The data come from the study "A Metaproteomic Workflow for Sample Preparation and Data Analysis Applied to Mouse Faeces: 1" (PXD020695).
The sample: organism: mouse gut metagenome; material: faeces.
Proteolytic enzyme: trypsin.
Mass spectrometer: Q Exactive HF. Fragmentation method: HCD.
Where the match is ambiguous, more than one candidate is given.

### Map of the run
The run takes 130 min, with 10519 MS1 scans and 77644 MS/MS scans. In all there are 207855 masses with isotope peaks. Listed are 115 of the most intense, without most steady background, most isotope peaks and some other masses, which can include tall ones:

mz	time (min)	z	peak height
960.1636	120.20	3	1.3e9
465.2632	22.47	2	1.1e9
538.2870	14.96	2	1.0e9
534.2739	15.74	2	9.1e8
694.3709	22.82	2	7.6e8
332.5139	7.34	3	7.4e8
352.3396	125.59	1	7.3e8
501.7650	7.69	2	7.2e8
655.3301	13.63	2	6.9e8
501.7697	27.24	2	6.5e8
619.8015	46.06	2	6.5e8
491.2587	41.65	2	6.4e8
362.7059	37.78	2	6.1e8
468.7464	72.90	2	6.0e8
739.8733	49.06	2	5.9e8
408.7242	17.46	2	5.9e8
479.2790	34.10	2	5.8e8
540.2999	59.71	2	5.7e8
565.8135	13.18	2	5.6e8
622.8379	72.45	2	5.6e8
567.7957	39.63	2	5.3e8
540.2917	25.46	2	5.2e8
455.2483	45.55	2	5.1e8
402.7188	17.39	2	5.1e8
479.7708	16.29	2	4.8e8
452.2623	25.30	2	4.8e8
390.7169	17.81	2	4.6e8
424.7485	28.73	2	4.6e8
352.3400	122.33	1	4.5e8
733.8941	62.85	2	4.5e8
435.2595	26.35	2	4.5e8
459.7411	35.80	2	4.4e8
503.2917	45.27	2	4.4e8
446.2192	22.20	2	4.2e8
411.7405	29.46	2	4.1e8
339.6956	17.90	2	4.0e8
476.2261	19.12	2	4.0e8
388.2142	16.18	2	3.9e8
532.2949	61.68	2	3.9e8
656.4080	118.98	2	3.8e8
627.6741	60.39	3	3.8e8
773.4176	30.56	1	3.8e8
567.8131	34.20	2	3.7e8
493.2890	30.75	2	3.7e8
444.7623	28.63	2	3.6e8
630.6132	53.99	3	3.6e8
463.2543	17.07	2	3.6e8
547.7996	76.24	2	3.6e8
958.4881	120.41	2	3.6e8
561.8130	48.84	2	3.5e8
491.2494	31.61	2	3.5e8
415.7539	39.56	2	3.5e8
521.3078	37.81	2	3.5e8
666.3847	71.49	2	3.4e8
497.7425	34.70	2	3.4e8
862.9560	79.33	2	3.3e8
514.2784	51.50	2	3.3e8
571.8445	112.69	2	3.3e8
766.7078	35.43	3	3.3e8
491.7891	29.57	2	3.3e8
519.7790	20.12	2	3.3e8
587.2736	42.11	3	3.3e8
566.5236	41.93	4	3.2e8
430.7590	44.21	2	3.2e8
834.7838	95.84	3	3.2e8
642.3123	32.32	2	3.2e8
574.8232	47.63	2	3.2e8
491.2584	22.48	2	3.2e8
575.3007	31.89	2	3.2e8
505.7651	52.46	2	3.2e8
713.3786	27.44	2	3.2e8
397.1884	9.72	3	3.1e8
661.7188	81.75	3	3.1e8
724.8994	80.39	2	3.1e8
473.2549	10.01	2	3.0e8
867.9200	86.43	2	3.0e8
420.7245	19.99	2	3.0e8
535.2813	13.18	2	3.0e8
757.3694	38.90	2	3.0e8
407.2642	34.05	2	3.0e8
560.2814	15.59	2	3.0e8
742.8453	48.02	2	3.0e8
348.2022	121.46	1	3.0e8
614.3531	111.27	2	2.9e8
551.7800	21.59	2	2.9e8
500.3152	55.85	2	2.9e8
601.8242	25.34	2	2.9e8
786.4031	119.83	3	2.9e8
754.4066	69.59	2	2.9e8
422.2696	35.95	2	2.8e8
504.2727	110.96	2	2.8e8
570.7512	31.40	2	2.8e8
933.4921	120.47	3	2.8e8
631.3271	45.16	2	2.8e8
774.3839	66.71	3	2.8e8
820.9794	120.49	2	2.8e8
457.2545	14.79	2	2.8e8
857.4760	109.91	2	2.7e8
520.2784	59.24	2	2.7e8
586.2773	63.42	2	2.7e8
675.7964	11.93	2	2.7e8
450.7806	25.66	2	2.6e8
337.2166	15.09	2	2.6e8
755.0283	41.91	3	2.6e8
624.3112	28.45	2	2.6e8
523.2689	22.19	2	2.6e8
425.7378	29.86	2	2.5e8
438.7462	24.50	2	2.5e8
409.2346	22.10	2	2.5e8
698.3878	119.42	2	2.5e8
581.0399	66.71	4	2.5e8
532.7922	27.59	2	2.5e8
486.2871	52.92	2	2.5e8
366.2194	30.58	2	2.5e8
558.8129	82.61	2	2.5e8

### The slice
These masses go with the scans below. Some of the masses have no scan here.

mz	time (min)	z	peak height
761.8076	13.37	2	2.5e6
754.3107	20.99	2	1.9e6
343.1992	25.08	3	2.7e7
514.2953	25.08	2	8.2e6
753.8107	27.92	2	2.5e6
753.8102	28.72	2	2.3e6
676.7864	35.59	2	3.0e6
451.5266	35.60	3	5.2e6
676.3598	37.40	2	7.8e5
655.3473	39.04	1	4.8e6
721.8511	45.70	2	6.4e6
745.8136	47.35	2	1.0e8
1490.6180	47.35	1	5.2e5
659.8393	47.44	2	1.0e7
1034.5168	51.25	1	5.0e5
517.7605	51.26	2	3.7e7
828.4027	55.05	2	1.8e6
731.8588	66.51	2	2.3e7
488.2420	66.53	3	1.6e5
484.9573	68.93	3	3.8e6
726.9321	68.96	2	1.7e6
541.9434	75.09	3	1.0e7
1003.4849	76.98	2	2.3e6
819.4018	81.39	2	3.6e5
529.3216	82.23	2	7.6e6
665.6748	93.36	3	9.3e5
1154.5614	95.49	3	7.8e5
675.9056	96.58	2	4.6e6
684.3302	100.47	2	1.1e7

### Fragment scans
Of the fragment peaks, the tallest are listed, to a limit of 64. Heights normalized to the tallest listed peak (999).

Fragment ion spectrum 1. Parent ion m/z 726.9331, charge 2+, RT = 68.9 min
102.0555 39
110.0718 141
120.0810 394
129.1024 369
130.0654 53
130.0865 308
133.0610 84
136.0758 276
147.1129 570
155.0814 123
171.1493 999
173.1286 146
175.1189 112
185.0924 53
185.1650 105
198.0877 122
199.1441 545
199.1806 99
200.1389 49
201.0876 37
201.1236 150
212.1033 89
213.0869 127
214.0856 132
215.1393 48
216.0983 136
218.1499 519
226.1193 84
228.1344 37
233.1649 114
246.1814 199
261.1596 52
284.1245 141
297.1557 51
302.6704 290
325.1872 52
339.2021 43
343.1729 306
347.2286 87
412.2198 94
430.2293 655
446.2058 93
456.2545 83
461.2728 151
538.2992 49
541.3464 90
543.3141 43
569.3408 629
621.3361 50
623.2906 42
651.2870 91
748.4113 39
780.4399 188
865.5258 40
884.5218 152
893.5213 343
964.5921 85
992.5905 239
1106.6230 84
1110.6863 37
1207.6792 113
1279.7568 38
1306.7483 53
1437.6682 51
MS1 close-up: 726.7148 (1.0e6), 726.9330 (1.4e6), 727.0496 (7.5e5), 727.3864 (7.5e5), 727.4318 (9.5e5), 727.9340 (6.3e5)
What it could be:
1. RADLIPNLVNTVK: 99%
Fragment matches: y1-H2O = 129.1024, y1-NH3 = 130.0865, y1 = 147.1129, y2 = 246.1814, b6-NH3++ = 325.1872, b3 = 343.1729, y3 = 347.2286, b4 = 456.2545, y4 = 461.2728, internal-PNLVN = 538.2992, a5 = 541.3464, y5-NH3 = 543.3141, b5 = 569.3408, b7 = 780.4399, a8 = 865.5258, y8 = 884.5218, b8 = 893.5213, a9 = 964.5921, b9 = 992.5905, b10 = 1106.6230, y10 = 1110.6863, b11 = 1207.6792, b12 = 1306.7483

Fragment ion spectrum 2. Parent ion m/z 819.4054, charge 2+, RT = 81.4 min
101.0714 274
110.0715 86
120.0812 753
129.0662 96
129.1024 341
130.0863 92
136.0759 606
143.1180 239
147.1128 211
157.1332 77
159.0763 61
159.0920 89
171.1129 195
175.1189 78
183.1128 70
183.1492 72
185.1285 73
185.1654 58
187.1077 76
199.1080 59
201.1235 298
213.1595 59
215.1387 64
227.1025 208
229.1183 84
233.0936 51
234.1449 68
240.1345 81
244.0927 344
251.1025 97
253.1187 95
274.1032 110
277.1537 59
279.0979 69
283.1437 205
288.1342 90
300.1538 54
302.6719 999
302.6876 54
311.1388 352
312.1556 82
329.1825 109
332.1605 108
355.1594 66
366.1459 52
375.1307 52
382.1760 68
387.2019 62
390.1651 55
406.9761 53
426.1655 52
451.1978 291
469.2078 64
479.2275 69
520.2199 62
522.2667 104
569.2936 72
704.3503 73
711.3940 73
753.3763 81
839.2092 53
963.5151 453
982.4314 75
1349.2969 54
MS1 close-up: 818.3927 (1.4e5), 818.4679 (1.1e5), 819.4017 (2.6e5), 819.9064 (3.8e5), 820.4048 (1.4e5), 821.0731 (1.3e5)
What it could be: not identified

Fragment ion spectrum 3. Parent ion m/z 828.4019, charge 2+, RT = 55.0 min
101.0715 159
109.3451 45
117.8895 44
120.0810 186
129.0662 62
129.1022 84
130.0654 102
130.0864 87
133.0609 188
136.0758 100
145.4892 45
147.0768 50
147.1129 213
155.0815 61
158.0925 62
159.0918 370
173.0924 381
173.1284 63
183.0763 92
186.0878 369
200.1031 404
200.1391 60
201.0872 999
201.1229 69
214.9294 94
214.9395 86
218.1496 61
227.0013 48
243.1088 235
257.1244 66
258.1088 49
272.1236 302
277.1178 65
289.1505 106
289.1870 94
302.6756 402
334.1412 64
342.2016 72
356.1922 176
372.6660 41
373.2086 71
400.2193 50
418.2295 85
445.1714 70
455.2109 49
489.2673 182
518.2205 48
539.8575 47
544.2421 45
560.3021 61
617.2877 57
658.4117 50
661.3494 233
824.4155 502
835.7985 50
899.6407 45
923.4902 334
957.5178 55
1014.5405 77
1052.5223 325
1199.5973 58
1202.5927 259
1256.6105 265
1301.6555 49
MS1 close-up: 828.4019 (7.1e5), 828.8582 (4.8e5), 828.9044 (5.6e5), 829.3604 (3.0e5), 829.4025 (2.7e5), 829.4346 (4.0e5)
What it could be:
1. AEAQGFEVFSTAEAAK: 99%
Fragment matches: immonium Q = 101.0715, immonium F = 120.0810, y1-H2O = 129.1022, y1-NH3 = 130.0864, y1 = 147.1129, internal-QG-CO = 158.0925, a2 = 173.0924, b2-H2O = 183.0763, internal-QG = 186.0878, internal-AQ = 200.1031, y2-H2O = 200.1391, b2 = 201.0872, y2-NH3 = 201.1229, y2 = 218.1496, internal-AQG = 257.1244, b3 = 272.1236, internal-FE = 277.1178, y3 = 289.1870, internal-GFE = 334.1412, y4-H2O = 400.2193, y4 = 418.2295, y5 = 489.2673, y8 = 824.4155, y9 = 923.4902, y10 = 1052.5223, y11 = 1199.5973, y12 = 1256.6105

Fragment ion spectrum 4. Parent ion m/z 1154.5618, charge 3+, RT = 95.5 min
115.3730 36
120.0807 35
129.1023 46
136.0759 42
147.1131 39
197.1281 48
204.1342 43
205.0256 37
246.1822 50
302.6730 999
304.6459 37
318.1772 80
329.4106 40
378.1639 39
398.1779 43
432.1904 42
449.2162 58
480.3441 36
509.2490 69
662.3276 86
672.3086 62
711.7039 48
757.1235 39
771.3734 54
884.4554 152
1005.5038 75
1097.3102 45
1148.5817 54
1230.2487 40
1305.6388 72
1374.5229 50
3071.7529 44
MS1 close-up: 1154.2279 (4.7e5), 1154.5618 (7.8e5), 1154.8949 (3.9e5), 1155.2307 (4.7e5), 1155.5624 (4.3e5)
What it could be:
1. GTAAAHYVLGGPQGNDNNAFSLGTAATEINVMNGK as its M+1 isotope: 80%
Fragment matches: immonium F = 120.0807, y1-H2O = 129.1023, immonium Y = 136.0759, y1 = 147.1131, y2 = 204.1342, y3 = 318.1772, y4-NH3 = 432.1904, y4 = 449.2162, b6 = 509.2490, y6 = 662.3276, b7 = 672.3086, b8 = 771.3734, b9 = 884.4554, y9 = 1005.5038, y13 = 1305.6388

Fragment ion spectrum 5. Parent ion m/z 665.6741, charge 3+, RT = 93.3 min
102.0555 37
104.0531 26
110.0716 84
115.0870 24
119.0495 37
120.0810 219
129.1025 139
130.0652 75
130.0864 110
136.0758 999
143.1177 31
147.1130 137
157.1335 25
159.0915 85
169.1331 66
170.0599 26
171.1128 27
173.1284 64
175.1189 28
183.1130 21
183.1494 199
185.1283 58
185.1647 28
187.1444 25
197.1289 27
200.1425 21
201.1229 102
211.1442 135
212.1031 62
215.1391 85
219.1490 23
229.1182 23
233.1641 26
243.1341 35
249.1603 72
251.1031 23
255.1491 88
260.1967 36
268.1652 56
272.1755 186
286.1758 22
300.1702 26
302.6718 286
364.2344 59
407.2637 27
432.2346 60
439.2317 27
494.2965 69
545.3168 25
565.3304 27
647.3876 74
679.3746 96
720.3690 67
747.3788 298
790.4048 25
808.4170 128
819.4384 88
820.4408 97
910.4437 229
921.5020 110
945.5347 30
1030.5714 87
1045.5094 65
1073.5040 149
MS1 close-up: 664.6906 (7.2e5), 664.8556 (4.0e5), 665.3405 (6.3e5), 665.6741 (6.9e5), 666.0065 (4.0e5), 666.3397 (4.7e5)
What it could be:
1. RQFLSDYYLENASFLK as its M+1 isotope: 99%
Fragment matches: immonium E = 102.0555, immonium F = 120.0810, y1-H2O = 129.1025, y1-NH3 = 130.0864, immonium Y = 136.0758, y1 = 147.1130, internal-LS-CO = 173.1284, internal-LS-H2O = 183.1130, internal-LS = 201.1229, internal-LE-CO = 215.1391, internal-LE = 243.1341, y2 = 260.1967, y3 = 407.2637, b3 = 432.2346, y4 = 494.2965, b4 = 545.3168, y5 = 565.3304, y6 = 679.3746, b6 = 747.3788, y7-H2O = 790.4048, y7 = 808.4170, b7 = 910.4437, y8 = 921.5020, a8 = 1045.5094, b8 = 1073.5040

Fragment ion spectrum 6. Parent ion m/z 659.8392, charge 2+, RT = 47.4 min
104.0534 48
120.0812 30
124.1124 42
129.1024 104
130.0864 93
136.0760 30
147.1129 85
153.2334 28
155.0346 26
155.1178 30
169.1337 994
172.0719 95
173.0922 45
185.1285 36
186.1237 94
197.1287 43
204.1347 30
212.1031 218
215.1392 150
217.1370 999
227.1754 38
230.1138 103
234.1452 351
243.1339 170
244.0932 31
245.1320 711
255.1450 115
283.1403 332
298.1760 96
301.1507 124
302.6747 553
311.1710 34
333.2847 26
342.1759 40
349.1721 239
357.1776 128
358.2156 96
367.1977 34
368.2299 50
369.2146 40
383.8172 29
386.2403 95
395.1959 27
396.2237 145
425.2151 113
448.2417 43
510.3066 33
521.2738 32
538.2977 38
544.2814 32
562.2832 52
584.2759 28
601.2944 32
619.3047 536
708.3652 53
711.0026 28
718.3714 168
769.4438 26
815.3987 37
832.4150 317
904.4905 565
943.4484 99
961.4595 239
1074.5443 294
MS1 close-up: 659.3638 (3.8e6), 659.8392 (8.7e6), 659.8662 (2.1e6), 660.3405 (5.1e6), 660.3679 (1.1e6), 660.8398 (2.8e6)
What it could be:
1. LMLQ[Deamidated]NVGNVDSK: 99%
Fragment matches: immonium M = 104.0534, y1-H2O = 129.1024, y1-NH3 = 130.0864, y1 = 147.1129, internal-GN = 172.0719, internal-LQ[Deamidated]-CO = 215.1392, a2 = 217.1370, y2 = 234.1452, internal-LQ[Deamidated] = 243.1339, internal-Q[Deamidated]N = 244.0932, b2 = 245.1320, y6-H2O++ = 301.1507, y3 = 349.1721, internal-LQ[Deamidated]N = 357.1776, b3 = 358.2156, y4 = 448.2417, y5 = 562.2832, b5-NH3 = 584.2759, y6 = 619.3047, y7 = 718.3714, y8 = 832.4150, y9-H2O = 943.4484, y9 = 961.4595, y10 = 1074.5443

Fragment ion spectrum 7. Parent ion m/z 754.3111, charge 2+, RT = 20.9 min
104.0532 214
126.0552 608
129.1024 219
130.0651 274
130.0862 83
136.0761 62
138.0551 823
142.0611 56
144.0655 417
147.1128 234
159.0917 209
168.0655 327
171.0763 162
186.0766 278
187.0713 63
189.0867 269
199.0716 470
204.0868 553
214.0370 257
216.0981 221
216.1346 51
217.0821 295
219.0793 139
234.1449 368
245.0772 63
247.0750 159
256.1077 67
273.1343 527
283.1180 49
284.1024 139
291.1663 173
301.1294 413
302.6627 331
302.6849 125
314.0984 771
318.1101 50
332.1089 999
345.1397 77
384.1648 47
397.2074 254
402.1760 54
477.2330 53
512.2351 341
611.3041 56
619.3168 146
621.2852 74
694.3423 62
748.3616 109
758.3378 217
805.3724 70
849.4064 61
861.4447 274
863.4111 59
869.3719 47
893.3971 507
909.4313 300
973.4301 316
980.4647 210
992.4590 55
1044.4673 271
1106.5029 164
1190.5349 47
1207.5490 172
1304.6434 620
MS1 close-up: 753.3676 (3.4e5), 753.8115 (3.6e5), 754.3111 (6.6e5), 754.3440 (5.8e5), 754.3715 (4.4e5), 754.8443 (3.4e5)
What it could be:
1. DTDMASEM[Oxidation]VNYSK as its M+1 isotope: 90%
2. DTDMASEM[Oxidation]VN[Deamidated]YSK: 10%
Fragment matches for the leading candidate: immonium M = 104.0532, y1-H2O = 129.1024, y1-NH3 = 130.0862, immonium Y = 136.0761, y1 = 147.1128, a2 = 189.0867, b2-H2O = 199.0716, y2-H2O = 216.1346, b2 = 217.0821, y2 = 234.1449, b3-H2O = 314.0984, internal-DMA = 318.1101, b3 = 332.1089, y3 = 397.2074, y7-NH3 = 869.3719, y8-CH4SO = 909.4313, y8 = 973.4301, y9-CH4SO = 980.4647, y9 = 1044.4673

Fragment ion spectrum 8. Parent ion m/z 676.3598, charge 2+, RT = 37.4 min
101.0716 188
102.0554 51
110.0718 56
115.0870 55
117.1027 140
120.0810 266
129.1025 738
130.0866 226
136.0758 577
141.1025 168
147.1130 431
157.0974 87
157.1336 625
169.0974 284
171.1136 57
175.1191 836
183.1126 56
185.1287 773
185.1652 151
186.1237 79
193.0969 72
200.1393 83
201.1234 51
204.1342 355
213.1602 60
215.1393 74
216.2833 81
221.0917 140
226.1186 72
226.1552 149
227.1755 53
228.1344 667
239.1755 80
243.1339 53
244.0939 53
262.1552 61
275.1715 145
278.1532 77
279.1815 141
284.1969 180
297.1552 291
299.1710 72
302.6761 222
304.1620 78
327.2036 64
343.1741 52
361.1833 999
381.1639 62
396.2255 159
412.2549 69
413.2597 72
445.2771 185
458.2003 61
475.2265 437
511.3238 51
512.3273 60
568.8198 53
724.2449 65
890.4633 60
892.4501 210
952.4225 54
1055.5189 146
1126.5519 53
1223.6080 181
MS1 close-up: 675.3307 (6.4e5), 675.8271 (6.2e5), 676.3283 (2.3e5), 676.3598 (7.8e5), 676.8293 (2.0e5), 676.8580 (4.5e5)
What it could be:
1. KPAYGGFADGLAGK: 90%
Fragment matches: immonium F = 120.0810, y1-H2O = 129.1025, y1-NH3 = 130.0866, immonium Y = 136.0758, y1 = 147.1130, y2-H2O = 186.1237, y2 = 204.1342, b2 = 226.1552, internal-ADG = 244.0939, y3 = 275.1715, b3-H2O = 279.1815, internal-GLAG = 299.1710, b7++ = 361.1833, y5 = 445.2771, y10 = 892.4501, y11 = 1055.5189, y12 = 1126.5519, y13 = 1223.6080

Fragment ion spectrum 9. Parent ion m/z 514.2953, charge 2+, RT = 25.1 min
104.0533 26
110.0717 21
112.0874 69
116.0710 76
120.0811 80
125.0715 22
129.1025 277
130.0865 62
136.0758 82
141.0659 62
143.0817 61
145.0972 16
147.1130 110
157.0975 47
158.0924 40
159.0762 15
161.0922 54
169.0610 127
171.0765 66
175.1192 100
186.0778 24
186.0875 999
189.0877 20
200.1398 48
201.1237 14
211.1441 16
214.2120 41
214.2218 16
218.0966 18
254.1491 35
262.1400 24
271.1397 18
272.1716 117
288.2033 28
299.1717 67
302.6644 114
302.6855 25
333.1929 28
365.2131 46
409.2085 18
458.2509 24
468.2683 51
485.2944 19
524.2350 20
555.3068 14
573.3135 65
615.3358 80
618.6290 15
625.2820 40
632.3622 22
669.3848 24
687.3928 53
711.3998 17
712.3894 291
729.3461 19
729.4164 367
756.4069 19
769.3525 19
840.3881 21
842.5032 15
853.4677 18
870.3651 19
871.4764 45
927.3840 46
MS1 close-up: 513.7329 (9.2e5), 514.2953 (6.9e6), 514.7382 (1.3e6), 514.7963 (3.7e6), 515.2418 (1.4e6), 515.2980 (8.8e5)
What it could be:
1. ANLPFGRPR: 99%
Fragment matches: immonium R-NH3 = 112.0874, immonium F = 120.0811, a2 = 158.0924, b2-NH3 = 169.0610, y1 = 175.1192, b2 = 186.0875, internal-LP = 211.1441, y2 = 272.1716, b3 = 299.1717, y6++ = 365.2131, internal-PFGR = 458.2509, y4-NH3 = 468.2683, y4 = 485.2944, internal-PFGRP = 555.3068, y5-NH3 = 615.3358, y5 = 632.3622, y6-NH3 = 712.3894, y6 = 729.4164, y7 = 842.5032, b8 = 853.4677

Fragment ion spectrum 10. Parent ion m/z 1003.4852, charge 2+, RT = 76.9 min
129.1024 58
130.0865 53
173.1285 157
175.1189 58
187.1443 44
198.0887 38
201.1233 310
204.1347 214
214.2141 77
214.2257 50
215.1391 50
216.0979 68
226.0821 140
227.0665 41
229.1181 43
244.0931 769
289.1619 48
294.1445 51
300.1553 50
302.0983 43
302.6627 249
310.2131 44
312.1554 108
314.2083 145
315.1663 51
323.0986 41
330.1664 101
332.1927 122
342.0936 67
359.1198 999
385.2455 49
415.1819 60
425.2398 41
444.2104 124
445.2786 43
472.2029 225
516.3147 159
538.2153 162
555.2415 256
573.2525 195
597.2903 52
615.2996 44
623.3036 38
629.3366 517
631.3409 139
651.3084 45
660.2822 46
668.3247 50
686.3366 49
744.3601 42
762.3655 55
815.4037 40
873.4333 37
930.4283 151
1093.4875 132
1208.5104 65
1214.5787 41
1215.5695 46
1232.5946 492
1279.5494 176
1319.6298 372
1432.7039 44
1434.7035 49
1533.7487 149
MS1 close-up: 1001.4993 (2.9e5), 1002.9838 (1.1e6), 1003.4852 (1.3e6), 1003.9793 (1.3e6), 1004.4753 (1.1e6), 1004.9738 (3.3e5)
What it could be:
1. NEDITLSPTSNAMDALQGK as its M+1 isotope: 99%
Fragment matches: y1-H2O = 129.1024, y1-NH3 = 130.0865, internal-LS-CO = 173.1285, internal-IT-CO = 187.1443, internal-LS = 201.1233, y2 = 204.1347, internal-IT = 215.1391, a2 = 216.0979, b2-H2O = 226.0821, b2-NH3 = 227.0665, internal-DI = 229.1181, b2 = 244.0931, internal-DAL = 300.1553, internal-DIT-H2O = 312.1554, y3-NH3 = 315.1663, internal-DIT = 330.1664, y3 = 332.1927, b3-NH3 = 342.0936, b3 = 359.1198, a4 = 444.2104, y4 = 445.2786, b4 = 472.2029, y5 = 516.3147, b5-H2O = 555.2415, b5 = 573.2525, y6 = 631.3409, y13-H2O++ = 651.3084, b6-H2O = 668.3247, b6 = 686.3366, y8-H2O = 815.4037, y9-NH3 = 930.4283, y12-H2O = 1214.5787, y12-NH3 = 1215.5695, y12 = 1232.5946, y13 = 1319.6298, y14 = 1432.7039, y15 = 1533.7487

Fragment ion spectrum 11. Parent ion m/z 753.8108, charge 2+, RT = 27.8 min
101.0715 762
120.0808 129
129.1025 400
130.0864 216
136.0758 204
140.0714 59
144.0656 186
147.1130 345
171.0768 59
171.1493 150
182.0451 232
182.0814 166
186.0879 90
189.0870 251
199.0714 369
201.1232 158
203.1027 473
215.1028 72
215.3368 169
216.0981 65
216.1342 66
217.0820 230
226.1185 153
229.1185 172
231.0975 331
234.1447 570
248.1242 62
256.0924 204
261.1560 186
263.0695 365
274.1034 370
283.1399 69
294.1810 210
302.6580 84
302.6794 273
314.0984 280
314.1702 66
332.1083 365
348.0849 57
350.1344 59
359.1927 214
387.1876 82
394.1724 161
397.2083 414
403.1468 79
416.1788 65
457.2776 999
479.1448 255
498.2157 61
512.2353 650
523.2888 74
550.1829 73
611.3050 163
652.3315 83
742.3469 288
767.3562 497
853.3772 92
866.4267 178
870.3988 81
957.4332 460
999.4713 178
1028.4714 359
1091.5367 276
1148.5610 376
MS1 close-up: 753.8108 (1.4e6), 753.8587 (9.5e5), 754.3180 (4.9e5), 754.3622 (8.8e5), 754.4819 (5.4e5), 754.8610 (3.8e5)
What it could be:
1. DTDM[Oxidation]ASEMVNYSK: 99%
Fragment matches: y1-H2O = 129.1025, y1-NH3 = 130.0864, immonium Y = 136.0758, y1 = 147.1130, a2 = 189.0870, b2-H2O = 199.0714, y2-H2O = 216.1342, b2 = 217.0820, y2 = 234.1447, b3-H2O = 314.0984, b3 = 332.1083, y3 = 397.2083, b4 = 479.1448, b5 = 550.1829, y7-NH3 = 853.3772, y7 = 870.3988, y8 = 957.4332, y9 = 1028.4714
Probably mixed in: TEQGPQVDETQFK (2+, m/z 753.86): b2 = 231.0975, y2 = 294.1810, b4 = 416.1788, y4 = 523.2888, y5 = 652.3315, y6 = 767.3562, y7 = 866.4267, y9 = 1091.5367, y10 = 1148.5610

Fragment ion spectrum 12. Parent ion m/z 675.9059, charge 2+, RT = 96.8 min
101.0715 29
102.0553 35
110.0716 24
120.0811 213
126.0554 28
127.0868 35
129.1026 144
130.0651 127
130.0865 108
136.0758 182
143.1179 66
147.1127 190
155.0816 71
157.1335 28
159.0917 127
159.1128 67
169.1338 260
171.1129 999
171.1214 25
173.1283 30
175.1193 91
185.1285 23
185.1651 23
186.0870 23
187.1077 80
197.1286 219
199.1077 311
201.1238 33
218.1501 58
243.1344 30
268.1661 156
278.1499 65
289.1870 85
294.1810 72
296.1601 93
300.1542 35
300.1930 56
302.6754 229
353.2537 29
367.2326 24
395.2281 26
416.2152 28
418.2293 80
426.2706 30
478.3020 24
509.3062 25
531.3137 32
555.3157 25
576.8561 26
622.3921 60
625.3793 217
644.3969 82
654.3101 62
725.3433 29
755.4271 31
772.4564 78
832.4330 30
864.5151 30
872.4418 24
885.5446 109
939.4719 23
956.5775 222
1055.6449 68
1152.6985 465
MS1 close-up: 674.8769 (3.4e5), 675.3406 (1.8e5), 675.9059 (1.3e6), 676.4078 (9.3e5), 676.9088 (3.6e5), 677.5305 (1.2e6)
What it could be:
1. TPPVAIQLLEAAK: 75%
Fragment matches: immonium Q = 101.0715, immonium E = 102.0553, y1-H2O = 129.1026, y1-NH3 = 130.0865, y1 = 147.1127, internal-AI-CO = 157.1335, internal-PV-CO = 169.1338, a2 = 171.1129, internal-AI = 185.1285, internal-PV = 197.1286, b2 = 199.1077, y2-NH3 = 201.1238, y2 = 218.1501, internal-LE = 243.1344, a3 = 268.1661, b3-H2O = 278.1499, y3 = 289.1870, internal-PPV = 294.1810, b3 = 296.1601, a4 = 367.2326, b4 = 395.2281, y4 = 418.2293, internal-AIQL = 426.2706, internal-PPVAI = 478.3020, internal-PVAIQ = 509.3062, y5 = 531.3137, y11++ = 576.8561, internal-PVAIQL = 622.3921, y12++ = 625.3793, y6 = 644.3969, y7-NH3 = 755.4271, y7 = 772.4564, y8 = 885.5446, y9 = 956.5775, y10 = 1055.6449, y11 = 1152.6985

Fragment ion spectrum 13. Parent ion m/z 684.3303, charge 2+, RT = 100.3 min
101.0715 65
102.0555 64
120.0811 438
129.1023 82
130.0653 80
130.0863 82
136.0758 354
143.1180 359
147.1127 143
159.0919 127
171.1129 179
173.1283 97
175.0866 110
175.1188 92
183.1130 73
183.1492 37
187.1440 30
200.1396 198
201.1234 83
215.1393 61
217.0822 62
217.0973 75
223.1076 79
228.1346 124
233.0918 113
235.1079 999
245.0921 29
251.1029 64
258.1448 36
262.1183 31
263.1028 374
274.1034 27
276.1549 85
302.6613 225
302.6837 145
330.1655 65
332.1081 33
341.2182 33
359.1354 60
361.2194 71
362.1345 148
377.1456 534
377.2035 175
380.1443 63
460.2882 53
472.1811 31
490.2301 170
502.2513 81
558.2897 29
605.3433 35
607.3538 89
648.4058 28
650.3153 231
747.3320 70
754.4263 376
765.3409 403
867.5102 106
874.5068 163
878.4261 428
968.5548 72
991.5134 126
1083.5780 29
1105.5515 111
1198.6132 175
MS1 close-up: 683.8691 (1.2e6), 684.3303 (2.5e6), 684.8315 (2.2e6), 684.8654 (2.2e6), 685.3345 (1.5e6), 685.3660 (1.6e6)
What it could be:
1. DFNLIDSWTEK: 99%
Fragment matches: immonium E = 102.0555, immonium F = 120.0811, y1-H2O = 129.1023, y1-NH3 = 130.0863, y1 = 147.1127, immonium W = 159.0919, internal-NL-CO = 200.1396, internal-NL = 228.1346, a2 = 235.1079, b2-H2O = 245.0921, y2-H2O = 258.1448, internal-FN = 262.1183, b2 = 263.1028, y2 = 276.1549, internal-NLI = 341.2182, b3-H2O = 359.1354, b3 = 377.1456, y3 = 377.2035, b4 = 490.2301, y5 = 650.3153, y6-H2O = 747.3320, y6 = 765.3409, y7 = 878.4261, y8 = 991.5134, y9 = 1105.5515

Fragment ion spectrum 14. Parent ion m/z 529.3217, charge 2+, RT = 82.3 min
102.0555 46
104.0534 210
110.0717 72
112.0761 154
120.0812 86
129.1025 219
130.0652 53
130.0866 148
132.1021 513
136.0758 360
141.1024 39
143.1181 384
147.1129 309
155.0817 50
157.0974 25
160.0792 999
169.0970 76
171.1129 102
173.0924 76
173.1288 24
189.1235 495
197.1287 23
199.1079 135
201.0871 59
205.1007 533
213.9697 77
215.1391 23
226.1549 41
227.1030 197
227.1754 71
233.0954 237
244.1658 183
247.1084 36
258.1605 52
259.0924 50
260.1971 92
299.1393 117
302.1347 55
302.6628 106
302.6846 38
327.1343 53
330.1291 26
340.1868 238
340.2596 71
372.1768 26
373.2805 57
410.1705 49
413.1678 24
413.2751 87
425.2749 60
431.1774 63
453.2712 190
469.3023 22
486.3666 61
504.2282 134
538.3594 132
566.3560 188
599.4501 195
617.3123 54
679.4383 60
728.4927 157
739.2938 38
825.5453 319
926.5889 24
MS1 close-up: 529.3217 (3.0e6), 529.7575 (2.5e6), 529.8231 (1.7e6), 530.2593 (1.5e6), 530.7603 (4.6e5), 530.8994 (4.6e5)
What it could be:
1. MTPELLLIK: 99%
Fragment matches: immonium E = 102.0555, immonium M = 104.0534, y1-H2O = 129.1025, y1-NH3 = 130.0866, y1 = 147.1129, a2 = 205.1007, b2 = 233.0954, y2 = 260.1971, internal-PEL = 340.1868, internal-LLL = 340.2596, y3 = 373.2805, y7++ = 413.2751, internal-PELL = 453.2712, internal-ELLL = 469.3023, y4 = 486.3666, internal-PELLL = 566.3560, y5 = 599.4501, internal-PELLLI = 679.4383, y6 = 728.4927, y7 = 825.5453, y8 = 926.5889

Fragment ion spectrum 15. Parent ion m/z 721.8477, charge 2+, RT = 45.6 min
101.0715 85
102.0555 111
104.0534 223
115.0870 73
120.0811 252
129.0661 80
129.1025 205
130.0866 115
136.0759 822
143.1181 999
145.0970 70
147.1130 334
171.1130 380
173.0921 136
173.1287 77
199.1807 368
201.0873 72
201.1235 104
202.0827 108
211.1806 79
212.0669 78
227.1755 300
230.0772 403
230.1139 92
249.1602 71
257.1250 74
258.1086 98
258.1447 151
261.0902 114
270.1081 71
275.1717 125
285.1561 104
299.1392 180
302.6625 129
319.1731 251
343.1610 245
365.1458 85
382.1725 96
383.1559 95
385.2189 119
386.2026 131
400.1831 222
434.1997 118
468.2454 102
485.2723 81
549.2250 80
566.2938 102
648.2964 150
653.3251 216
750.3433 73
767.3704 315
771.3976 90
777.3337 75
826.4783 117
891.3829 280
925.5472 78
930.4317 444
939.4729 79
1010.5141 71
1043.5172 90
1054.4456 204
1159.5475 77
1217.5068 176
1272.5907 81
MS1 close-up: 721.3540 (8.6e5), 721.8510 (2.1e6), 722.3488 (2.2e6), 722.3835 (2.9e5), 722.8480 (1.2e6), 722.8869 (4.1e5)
What it could be:
1. GINDLYNSYQQK: 90%
Fragment matches: immonium Q = 101.0715, y1-H2O = 129.1025, y1-NH3 = 130.0866, immonium Y = 136.0759, a2 = 143.1181, y1 = 147.1130, b2 = 171.1130, internal-NS = 202.0827, internal-ND = 230.0772, internal-QQ = 257.1250, y2-NH3 = 258.1447, y2 = 275.1717, b3 = 285.1561, internal-IND = 343.1610, internal-YNS = 365.1458, b4-H2O = 382.1725, b4-NH3 = 383.1559, y3-H2O = 385.2189, y3-NH3 = 386.2026, b4 = 400.1831, y4 = 566.2938, y5 = 653.3251, y6-NH3 = 750.3433, y6 = 767.3704, y7 = 930.4317, y8 = 1043.5172, y10 = 1272.5907

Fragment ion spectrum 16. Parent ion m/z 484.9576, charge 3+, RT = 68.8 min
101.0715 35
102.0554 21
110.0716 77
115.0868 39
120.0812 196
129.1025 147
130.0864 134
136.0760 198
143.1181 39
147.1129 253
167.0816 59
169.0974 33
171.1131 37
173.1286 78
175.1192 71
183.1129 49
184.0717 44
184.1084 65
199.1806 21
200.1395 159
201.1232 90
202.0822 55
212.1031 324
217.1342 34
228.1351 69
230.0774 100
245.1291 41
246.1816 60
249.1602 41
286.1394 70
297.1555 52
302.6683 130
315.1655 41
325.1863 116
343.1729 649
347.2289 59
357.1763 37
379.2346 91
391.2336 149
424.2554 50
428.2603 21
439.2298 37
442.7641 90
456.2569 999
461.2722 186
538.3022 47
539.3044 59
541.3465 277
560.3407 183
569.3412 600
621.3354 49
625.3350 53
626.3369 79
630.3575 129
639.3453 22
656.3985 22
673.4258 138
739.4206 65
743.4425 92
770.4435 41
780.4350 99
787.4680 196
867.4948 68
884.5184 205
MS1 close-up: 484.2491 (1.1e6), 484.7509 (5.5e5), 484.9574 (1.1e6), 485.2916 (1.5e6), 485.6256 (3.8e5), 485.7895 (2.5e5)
The same neutral mass as scan 1, at another charge and at about the same time. The peaks in common include scan 1's b4, b5, b7, y1, y2, y3, y4 and y8.
What it could be:
1. RADLIPNLVNTVK: 99%
Fragment matches: y1-H2O = 129.1025, y1-NH3 = 130.0864, y1 = 147.1129, internal-TV-CO = 173.1286, internal-TV-H2O = 183.1129, internal-PN-CO = 184.1084, internal-NL-CO = 200.1395, internal-TV = 201.1232, internal-PN = 212.1031, internal-NL = 228.1351, y2 = 246.1816, internal-VNT-H2O = 297.1555, internal-VNT = 315.1655, b6-NH3++ = 325.1863, b3 = 343.1729, y3 = 347.2289, internal-PNLV = 424.2554, a4 = 428.2603, b4-NH3 = 439.2298, y8++ = 442.7641, b4 = 456.2569, y4 = 461.2722, internal-PNLVN = 538.3022, a5 = 541.3465, y5 = 560.3407, b5 = 569.3412, internal-PNLVNT = 639.3453, y6-NH3 = 656.3985, y6 = 673.4258, y7-NH3 = 770.4435, b7 = 780.4350, y7 = 787.4680, y8-NH3 = 867.4948, y8 = 884.5184

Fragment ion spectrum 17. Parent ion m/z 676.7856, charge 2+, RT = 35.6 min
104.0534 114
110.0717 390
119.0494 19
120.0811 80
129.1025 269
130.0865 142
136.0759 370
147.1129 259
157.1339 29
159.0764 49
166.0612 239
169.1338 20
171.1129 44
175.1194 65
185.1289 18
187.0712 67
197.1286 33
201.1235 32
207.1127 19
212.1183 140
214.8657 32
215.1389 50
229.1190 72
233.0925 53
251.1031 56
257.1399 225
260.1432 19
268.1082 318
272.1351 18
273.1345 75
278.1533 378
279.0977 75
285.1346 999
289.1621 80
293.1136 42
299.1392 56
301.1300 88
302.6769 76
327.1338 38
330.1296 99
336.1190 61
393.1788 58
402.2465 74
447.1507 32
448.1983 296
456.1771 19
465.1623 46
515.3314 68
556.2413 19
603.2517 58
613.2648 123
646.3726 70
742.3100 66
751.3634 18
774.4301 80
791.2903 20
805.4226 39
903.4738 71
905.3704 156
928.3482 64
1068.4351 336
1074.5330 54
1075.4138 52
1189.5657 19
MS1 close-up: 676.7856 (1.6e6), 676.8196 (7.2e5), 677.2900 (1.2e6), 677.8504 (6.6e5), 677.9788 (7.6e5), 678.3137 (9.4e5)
What it could be:
1. FHYYEGYDMK: 99%
Fragment matches: immonium M = 104.0534, immonium H = 110.0717, immonium F = 120.0811, y1-H2O = 129.1025, y1-NH3 = 130.0865, immonium Y = 136.0759, y1 = 147.1129, internal-EG-CO = 159.0764, internal-EG = 187.0712, internal-YD-CO = 251.1031, a2 = 257.1399, y2-H2O = 260.1432, internal-HY-CO = 273.1345, y2 = 278.1533, internal-YD = 279.0977, b2 = 285.1346, internal-YE = 293.1136, internal-YY-CO = 299.1392, internal-HY = 301.1300, internal-YY = 327.1338, internal-GYD = 336.1190, y3 = 393.1788, b3 = 448.1983, internal-YYE = 456.1771, internal-EGYD = 465.1623, y4 = 556.2413, y9++ = 603.2517, y5 = 613.2648, y6 = 742.3100, y7 = 905.3704, y8 = 1068.4351, b8 = 1075.4138

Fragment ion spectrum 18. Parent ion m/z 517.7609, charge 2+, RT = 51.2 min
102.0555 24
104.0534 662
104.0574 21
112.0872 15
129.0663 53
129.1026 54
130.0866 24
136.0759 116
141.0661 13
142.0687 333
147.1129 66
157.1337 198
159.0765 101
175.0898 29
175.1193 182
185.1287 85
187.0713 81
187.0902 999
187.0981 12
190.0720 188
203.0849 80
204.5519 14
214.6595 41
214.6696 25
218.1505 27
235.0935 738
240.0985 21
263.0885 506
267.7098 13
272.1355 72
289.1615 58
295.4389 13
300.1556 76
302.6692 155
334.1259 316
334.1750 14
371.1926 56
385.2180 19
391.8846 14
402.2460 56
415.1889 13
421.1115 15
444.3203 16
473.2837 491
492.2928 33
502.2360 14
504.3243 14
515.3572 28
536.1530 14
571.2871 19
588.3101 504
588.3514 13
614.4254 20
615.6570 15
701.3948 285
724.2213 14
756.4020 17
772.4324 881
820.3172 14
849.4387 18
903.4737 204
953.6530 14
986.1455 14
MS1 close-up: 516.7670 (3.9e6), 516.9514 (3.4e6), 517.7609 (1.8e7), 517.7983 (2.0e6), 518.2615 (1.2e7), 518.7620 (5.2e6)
What it could be:
1. MMAIDALNR: 99%
Fragment matches: immonium M = 104.0534, immonium R-NH3 = 112.0872, internal-AI-CO = 157.1337, internal-DA-CO = 159.0765, internal-MA-CO = 175.0898, y1 = 175.1193, internal-AI = 185.1287, internal-DA = 187.0713, internal-MA = 203.0849, a2 = 235.0935, b2 = 263.0885, y2-NH3 = 272.1355, y2 = 289.1615, internal-AID = 300.1556, b3 = 334.1259, internal-AIDA = 371.1926, y3-NH3 = 385.2180, y3 = 402.2460, y4 = 473.2837, y5-NH3 = 571.2871, y5 = 588.3101, y6 = 701.3948, y7 = 772.4324, y8 = 903.4737

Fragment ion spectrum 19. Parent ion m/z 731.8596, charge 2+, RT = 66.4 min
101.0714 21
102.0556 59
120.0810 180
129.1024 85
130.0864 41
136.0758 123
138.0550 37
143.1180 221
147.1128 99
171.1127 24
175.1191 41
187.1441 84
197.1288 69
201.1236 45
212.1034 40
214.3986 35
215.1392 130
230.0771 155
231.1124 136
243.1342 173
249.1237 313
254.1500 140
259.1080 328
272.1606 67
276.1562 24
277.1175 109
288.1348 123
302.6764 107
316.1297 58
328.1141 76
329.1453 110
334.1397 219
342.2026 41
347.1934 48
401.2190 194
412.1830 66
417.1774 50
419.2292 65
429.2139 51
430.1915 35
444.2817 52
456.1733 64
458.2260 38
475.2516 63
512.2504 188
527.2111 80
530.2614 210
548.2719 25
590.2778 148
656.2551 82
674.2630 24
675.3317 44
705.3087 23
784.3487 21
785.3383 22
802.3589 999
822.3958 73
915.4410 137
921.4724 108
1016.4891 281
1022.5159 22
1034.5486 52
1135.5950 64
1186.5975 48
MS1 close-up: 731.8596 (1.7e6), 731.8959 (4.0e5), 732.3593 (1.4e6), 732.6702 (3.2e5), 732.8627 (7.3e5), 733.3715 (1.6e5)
What it could be:
1. EFGITIPDDQAEK: 99%
Fragment matches: immonium Q = 101.0714, a1 = 102.0556, immonium F = 120.0810, y1-H2O = 129.1024, y1-NH3 = 130.0864, internal-GI-CO = 143.1180, y1 = 147.1128, internal-GI = 171.1127, internal-IT-CO = 187.1441, internal-IT-H2O = 197.1288, internal-IT = 215.1392, a2 = 249.1237, internal-GIT-H2O = 254.1500, b2-H2O = 259.1080, internal-GIT = 272.1606, y2 = 276.1562, b2 = 277.1175, b3-H2O = 316.1297, internal-PDD = 328.1141, internal-QAE = 329.1453, b3 = 334.1397, y3 = 347.1934, internal-FGIT = 419.2292, b4-H2O = 429.2139, internal-PDDQ = 456.1733, y8++ = 458.2260, y4 = 475.2516, internal-PDDQA = 527.2111, b5-H2O = 530.2614, b5 = 548.2719, y5 = 590.2778, internal-PDDQAE = 656.2551, y6 = 705.3087, y7-H2O = 784.3487, y7-NH3 = 785.3383, y7 = 802.3589, y8 = 915.4410, y9 = 1016.4891, y11 = 1186.5975

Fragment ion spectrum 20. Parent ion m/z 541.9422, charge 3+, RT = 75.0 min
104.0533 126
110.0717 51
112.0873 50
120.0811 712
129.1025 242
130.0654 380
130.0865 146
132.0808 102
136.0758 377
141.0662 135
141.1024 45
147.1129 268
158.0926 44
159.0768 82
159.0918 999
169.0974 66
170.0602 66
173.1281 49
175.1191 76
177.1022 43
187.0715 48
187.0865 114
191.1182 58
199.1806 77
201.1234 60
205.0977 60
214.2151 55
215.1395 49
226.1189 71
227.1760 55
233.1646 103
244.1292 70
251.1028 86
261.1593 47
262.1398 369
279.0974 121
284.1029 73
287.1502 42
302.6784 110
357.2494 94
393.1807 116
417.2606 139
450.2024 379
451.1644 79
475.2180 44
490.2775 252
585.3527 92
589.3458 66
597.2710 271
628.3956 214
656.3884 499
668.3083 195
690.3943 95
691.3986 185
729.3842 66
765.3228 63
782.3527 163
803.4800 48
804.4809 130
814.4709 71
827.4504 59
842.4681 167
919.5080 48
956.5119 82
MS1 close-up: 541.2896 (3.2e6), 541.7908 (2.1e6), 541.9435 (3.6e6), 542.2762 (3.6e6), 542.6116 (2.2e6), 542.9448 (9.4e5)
What it could be:
1. IFRPAAWNAFGMDK: 99%
Fragment matches: immonium M = 104.0533, immonium R-NH3 = 112.0873, immonium F = 120.0811, y1-H2O = 129.1025, y1-NH3 = 130.0865, internal-PA-CO = 141.1024, y1 = 147.1129, immonium W = 159.0918, internal-PA = 169.0974, internal-FG-CO = 177.1022, internal-FG = 205.0977, a2 = 233.1646, y2-H2O = 244.1292, b2 = 261.1593, y2 = 262.1398, y3 = 393.1807, b3 = 417.2606, y4 = 450.2024, internal-FGMD = 451.1644, b5 = 585.3527, y5 = 597.2710, a6 = 628.3956, b6 = 656.3884, y6 = 668.3083, y7-NH3 = 765.3228, y7 = 782.3527, a7 = 814.4709, b7 = 842.4681, b8 = 956.5119

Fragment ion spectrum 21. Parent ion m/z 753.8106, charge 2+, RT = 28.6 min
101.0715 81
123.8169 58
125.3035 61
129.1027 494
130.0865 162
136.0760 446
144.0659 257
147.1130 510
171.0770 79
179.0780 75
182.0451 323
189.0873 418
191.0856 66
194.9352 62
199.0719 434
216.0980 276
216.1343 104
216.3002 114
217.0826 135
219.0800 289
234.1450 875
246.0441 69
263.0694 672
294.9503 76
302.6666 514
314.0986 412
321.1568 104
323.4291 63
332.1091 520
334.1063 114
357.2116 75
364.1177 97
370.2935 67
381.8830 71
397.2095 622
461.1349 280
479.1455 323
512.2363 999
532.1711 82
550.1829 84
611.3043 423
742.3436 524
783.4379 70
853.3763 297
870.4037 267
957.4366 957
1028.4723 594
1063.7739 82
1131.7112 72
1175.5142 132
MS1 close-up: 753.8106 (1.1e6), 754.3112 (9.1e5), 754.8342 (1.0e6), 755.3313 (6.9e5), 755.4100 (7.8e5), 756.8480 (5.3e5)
The same precursor as scan 11. The peaks in common include scan 11's b4, b5, y1, y2, y3, y7, y8 and y9.
What it could be:
1. DTDM[Oxidation]ASEMVNYSK: 99%
Fragment matches: y1-H2O = 129.1027, y1-NH3 = 130.0865, immonium Y = 136.0760, y1 = 147.1130, a2 = 189.0873, internal-M[Oxidation]A-CO = 191.0856, b2-H2O = 199.0719, y2-H2O = 216.1343, b2 = 217.0826, internal-M[Oxidation]A = 219.0800, y2 = 234.1450, internal-DM[Oxidation] = 263.0694, b3-H2O = 314.0986, b3 = 332.1091, internal-DM[Oxidation]A = 334.1063, internal-TDM[Oxidation] = 364.1177, y3 = 397.2095, b4-H2O = 461.1349, b4 = 479.1455, b5-H2O = 532.1711, b5 = 550.1829, y7-NH3 = 853.3763, y7 = 870.4037, y8 = 957.4366, y9 = 1028.4723, y10 = 1175.5142

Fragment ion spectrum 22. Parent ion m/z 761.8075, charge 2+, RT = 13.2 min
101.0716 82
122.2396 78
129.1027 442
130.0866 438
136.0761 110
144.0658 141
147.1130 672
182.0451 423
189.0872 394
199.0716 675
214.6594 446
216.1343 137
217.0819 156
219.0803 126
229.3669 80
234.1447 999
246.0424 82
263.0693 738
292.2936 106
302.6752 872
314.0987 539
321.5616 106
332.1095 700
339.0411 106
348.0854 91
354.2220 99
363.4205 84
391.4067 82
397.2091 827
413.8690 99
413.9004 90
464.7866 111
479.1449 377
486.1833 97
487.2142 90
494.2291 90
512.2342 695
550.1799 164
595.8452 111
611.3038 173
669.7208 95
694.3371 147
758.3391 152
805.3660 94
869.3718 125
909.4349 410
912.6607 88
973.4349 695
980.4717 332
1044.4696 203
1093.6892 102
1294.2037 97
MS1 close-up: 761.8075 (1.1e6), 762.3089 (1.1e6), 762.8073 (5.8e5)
Against scan 11, the neutral mass is about 15.99 Da heavier. The peaks in common include scan 11's b2, b3, b4, b5, y1, y2 and y3. Shifted by that mass: that scan's y8 to 973.4349, y9 to 1044.4696.
What it could be:
1. DTDM[Oxidation]ASEM[Oxidation]VNYSK: 99%
Fragment matches: y1-H2O = 129.1027, y1-NH3 = 130.0866, immonium Y = 136.0761, y1 = 147.1130, a2 = 189.0872, b2-H2O = 199.0716, y2-H2O = 216.1343, b2 = 217.0819, internal-M[Oxidation]A = 219.0803, y2 = 234.1447, internal-DM[Oxidation] = 263.0693, b3-H2O = 314.0987, b3 = 332.1095, y3 = 397.2091, b4 = 479.1449, b5-CH4SO = 486.1833, y8++ = 487.2142, y4-NH3 = 494.2291, b5 = 550.1799, y7-NH3 = 869.3718, y8-CH4SO = 909.4349, y8 = 973.4349, y9-CH4SO = 980.4717, y9 = 1044.4696

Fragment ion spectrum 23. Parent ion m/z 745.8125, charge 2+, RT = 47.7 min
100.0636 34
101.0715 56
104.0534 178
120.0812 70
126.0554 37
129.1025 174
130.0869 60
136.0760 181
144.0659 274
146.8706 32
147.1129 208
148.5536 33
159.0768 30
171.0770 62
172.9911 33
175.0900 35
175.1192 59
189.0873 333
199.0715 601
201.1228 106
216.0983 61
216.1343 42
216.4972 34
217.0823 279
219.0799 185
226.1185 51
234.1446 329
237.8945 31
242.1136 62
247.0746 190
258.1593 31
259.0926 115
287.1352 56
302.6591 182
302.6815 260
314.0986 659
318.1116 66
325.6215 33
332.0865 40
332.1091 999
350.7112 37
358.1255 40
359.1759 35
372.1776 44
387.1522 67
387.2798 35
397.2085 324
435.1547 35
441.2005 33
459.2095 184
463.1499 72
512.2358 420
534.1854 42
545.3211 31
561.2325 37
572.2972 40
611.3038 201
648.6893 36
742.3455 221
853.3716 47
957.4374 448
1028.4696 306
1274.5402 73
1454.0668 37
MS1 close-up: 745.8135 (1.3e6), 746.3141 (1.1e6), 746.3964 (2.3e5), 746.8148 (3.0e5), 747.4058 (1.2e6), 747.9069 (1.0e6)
Relative to scan 21, this peptide measures about 16.00 Da lighter. Recurring here: that scan's b2, b3, y1, y2, y3, y8 and y9. Moved by the same mass: scan 21's b4 to 463.1499, b5 to 534.1854.
What it could be:
1. DTDMASEMVNYSK: 99%
Fragment matches: immonium M = 104.0534, y1-H2O = 129.1025, y1-NH3 = 130.0869, immonium Y = 136.0760, y1 = 147.1129, internal-AS = 159.0768, a2 = 189.0873, b2-H2O = 199.0715, y2-H2O = 216.1343, b2 = 217.0823, internal-DM-CO = 219.0799, y2 = 234.1446, internal-DM = 247.0746, b3-H2O = 314.0986, internal-DMA = 318.1116, b3 = 332.1091, y3 = 397.2085, a4 = 435.1547, b4 = 463.1499, b5 = 534.1854, y7-NH3 = 853.3716, y8 = 957.4374, y9 = 1028.4696, y11 = 1274.5402

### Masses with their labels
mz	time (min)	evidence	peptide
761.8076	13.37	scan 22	DTDM[Oxidation]ASEM[Oxidation]VNYSK
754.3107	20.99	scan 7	DTDMASEM[Oxidation]VNYSK as its M+1 isotope
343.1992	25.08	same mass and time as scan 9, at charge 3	ANLPFGRPR
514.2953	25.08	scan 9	ANLPFGRPR
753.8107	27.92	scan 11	DTDM[Oxidation]ASEMVNYSK
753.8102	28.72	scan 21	DTDM[Oxidation]ASEMVNYSK
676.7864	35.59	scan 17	FHYYEGYDMK
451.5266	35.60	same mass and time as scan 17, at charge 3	FHYYEGYDMK
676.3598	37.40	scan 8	KPAYGGFADGLAGK
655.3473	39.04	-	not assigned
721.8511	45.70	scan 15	GINDLYNSYQQK
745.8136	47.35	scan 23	DTDMASEMVNYSK
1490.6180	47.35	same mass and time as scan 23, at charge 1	DTDMASEMVNYSK
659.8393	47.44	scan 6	LMLQ[Deamidated]NVGNVDSK
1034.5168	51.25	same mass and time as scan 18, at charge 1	MMAIDALNR
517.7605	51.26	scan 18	MMAIDALNR
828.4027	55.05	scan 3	AEAQGFEVFSTAEAAK
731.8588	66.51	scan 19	EFGITIPDDQAEK
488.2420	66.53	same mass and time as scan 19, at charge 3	EFGITIPDDQAEK
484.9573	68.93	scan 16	RADLIPNLVNTVK
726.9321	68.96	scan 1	RADLIPNLVNTVK
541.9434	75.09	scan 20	IFRPAAWNAFGMDK
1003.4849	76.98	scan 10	NEDITLSPTSNAMDALQGK as its M+1 isotope
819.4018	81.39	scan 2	not assigned
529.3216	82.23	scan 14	MTPELLLIK
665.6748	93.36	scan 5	RQFLSDYYLENASFLK as its M+1 isotope
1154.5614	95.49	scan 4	GTAAAHYVLGGPQGNDNNAFSLGTAATEINVMNGK as its M+1 isotope (uncertain)
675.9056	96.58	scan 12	TPPVAIQLLEAAK (uncertain)
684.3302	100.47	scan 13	DFNLIDSWTEK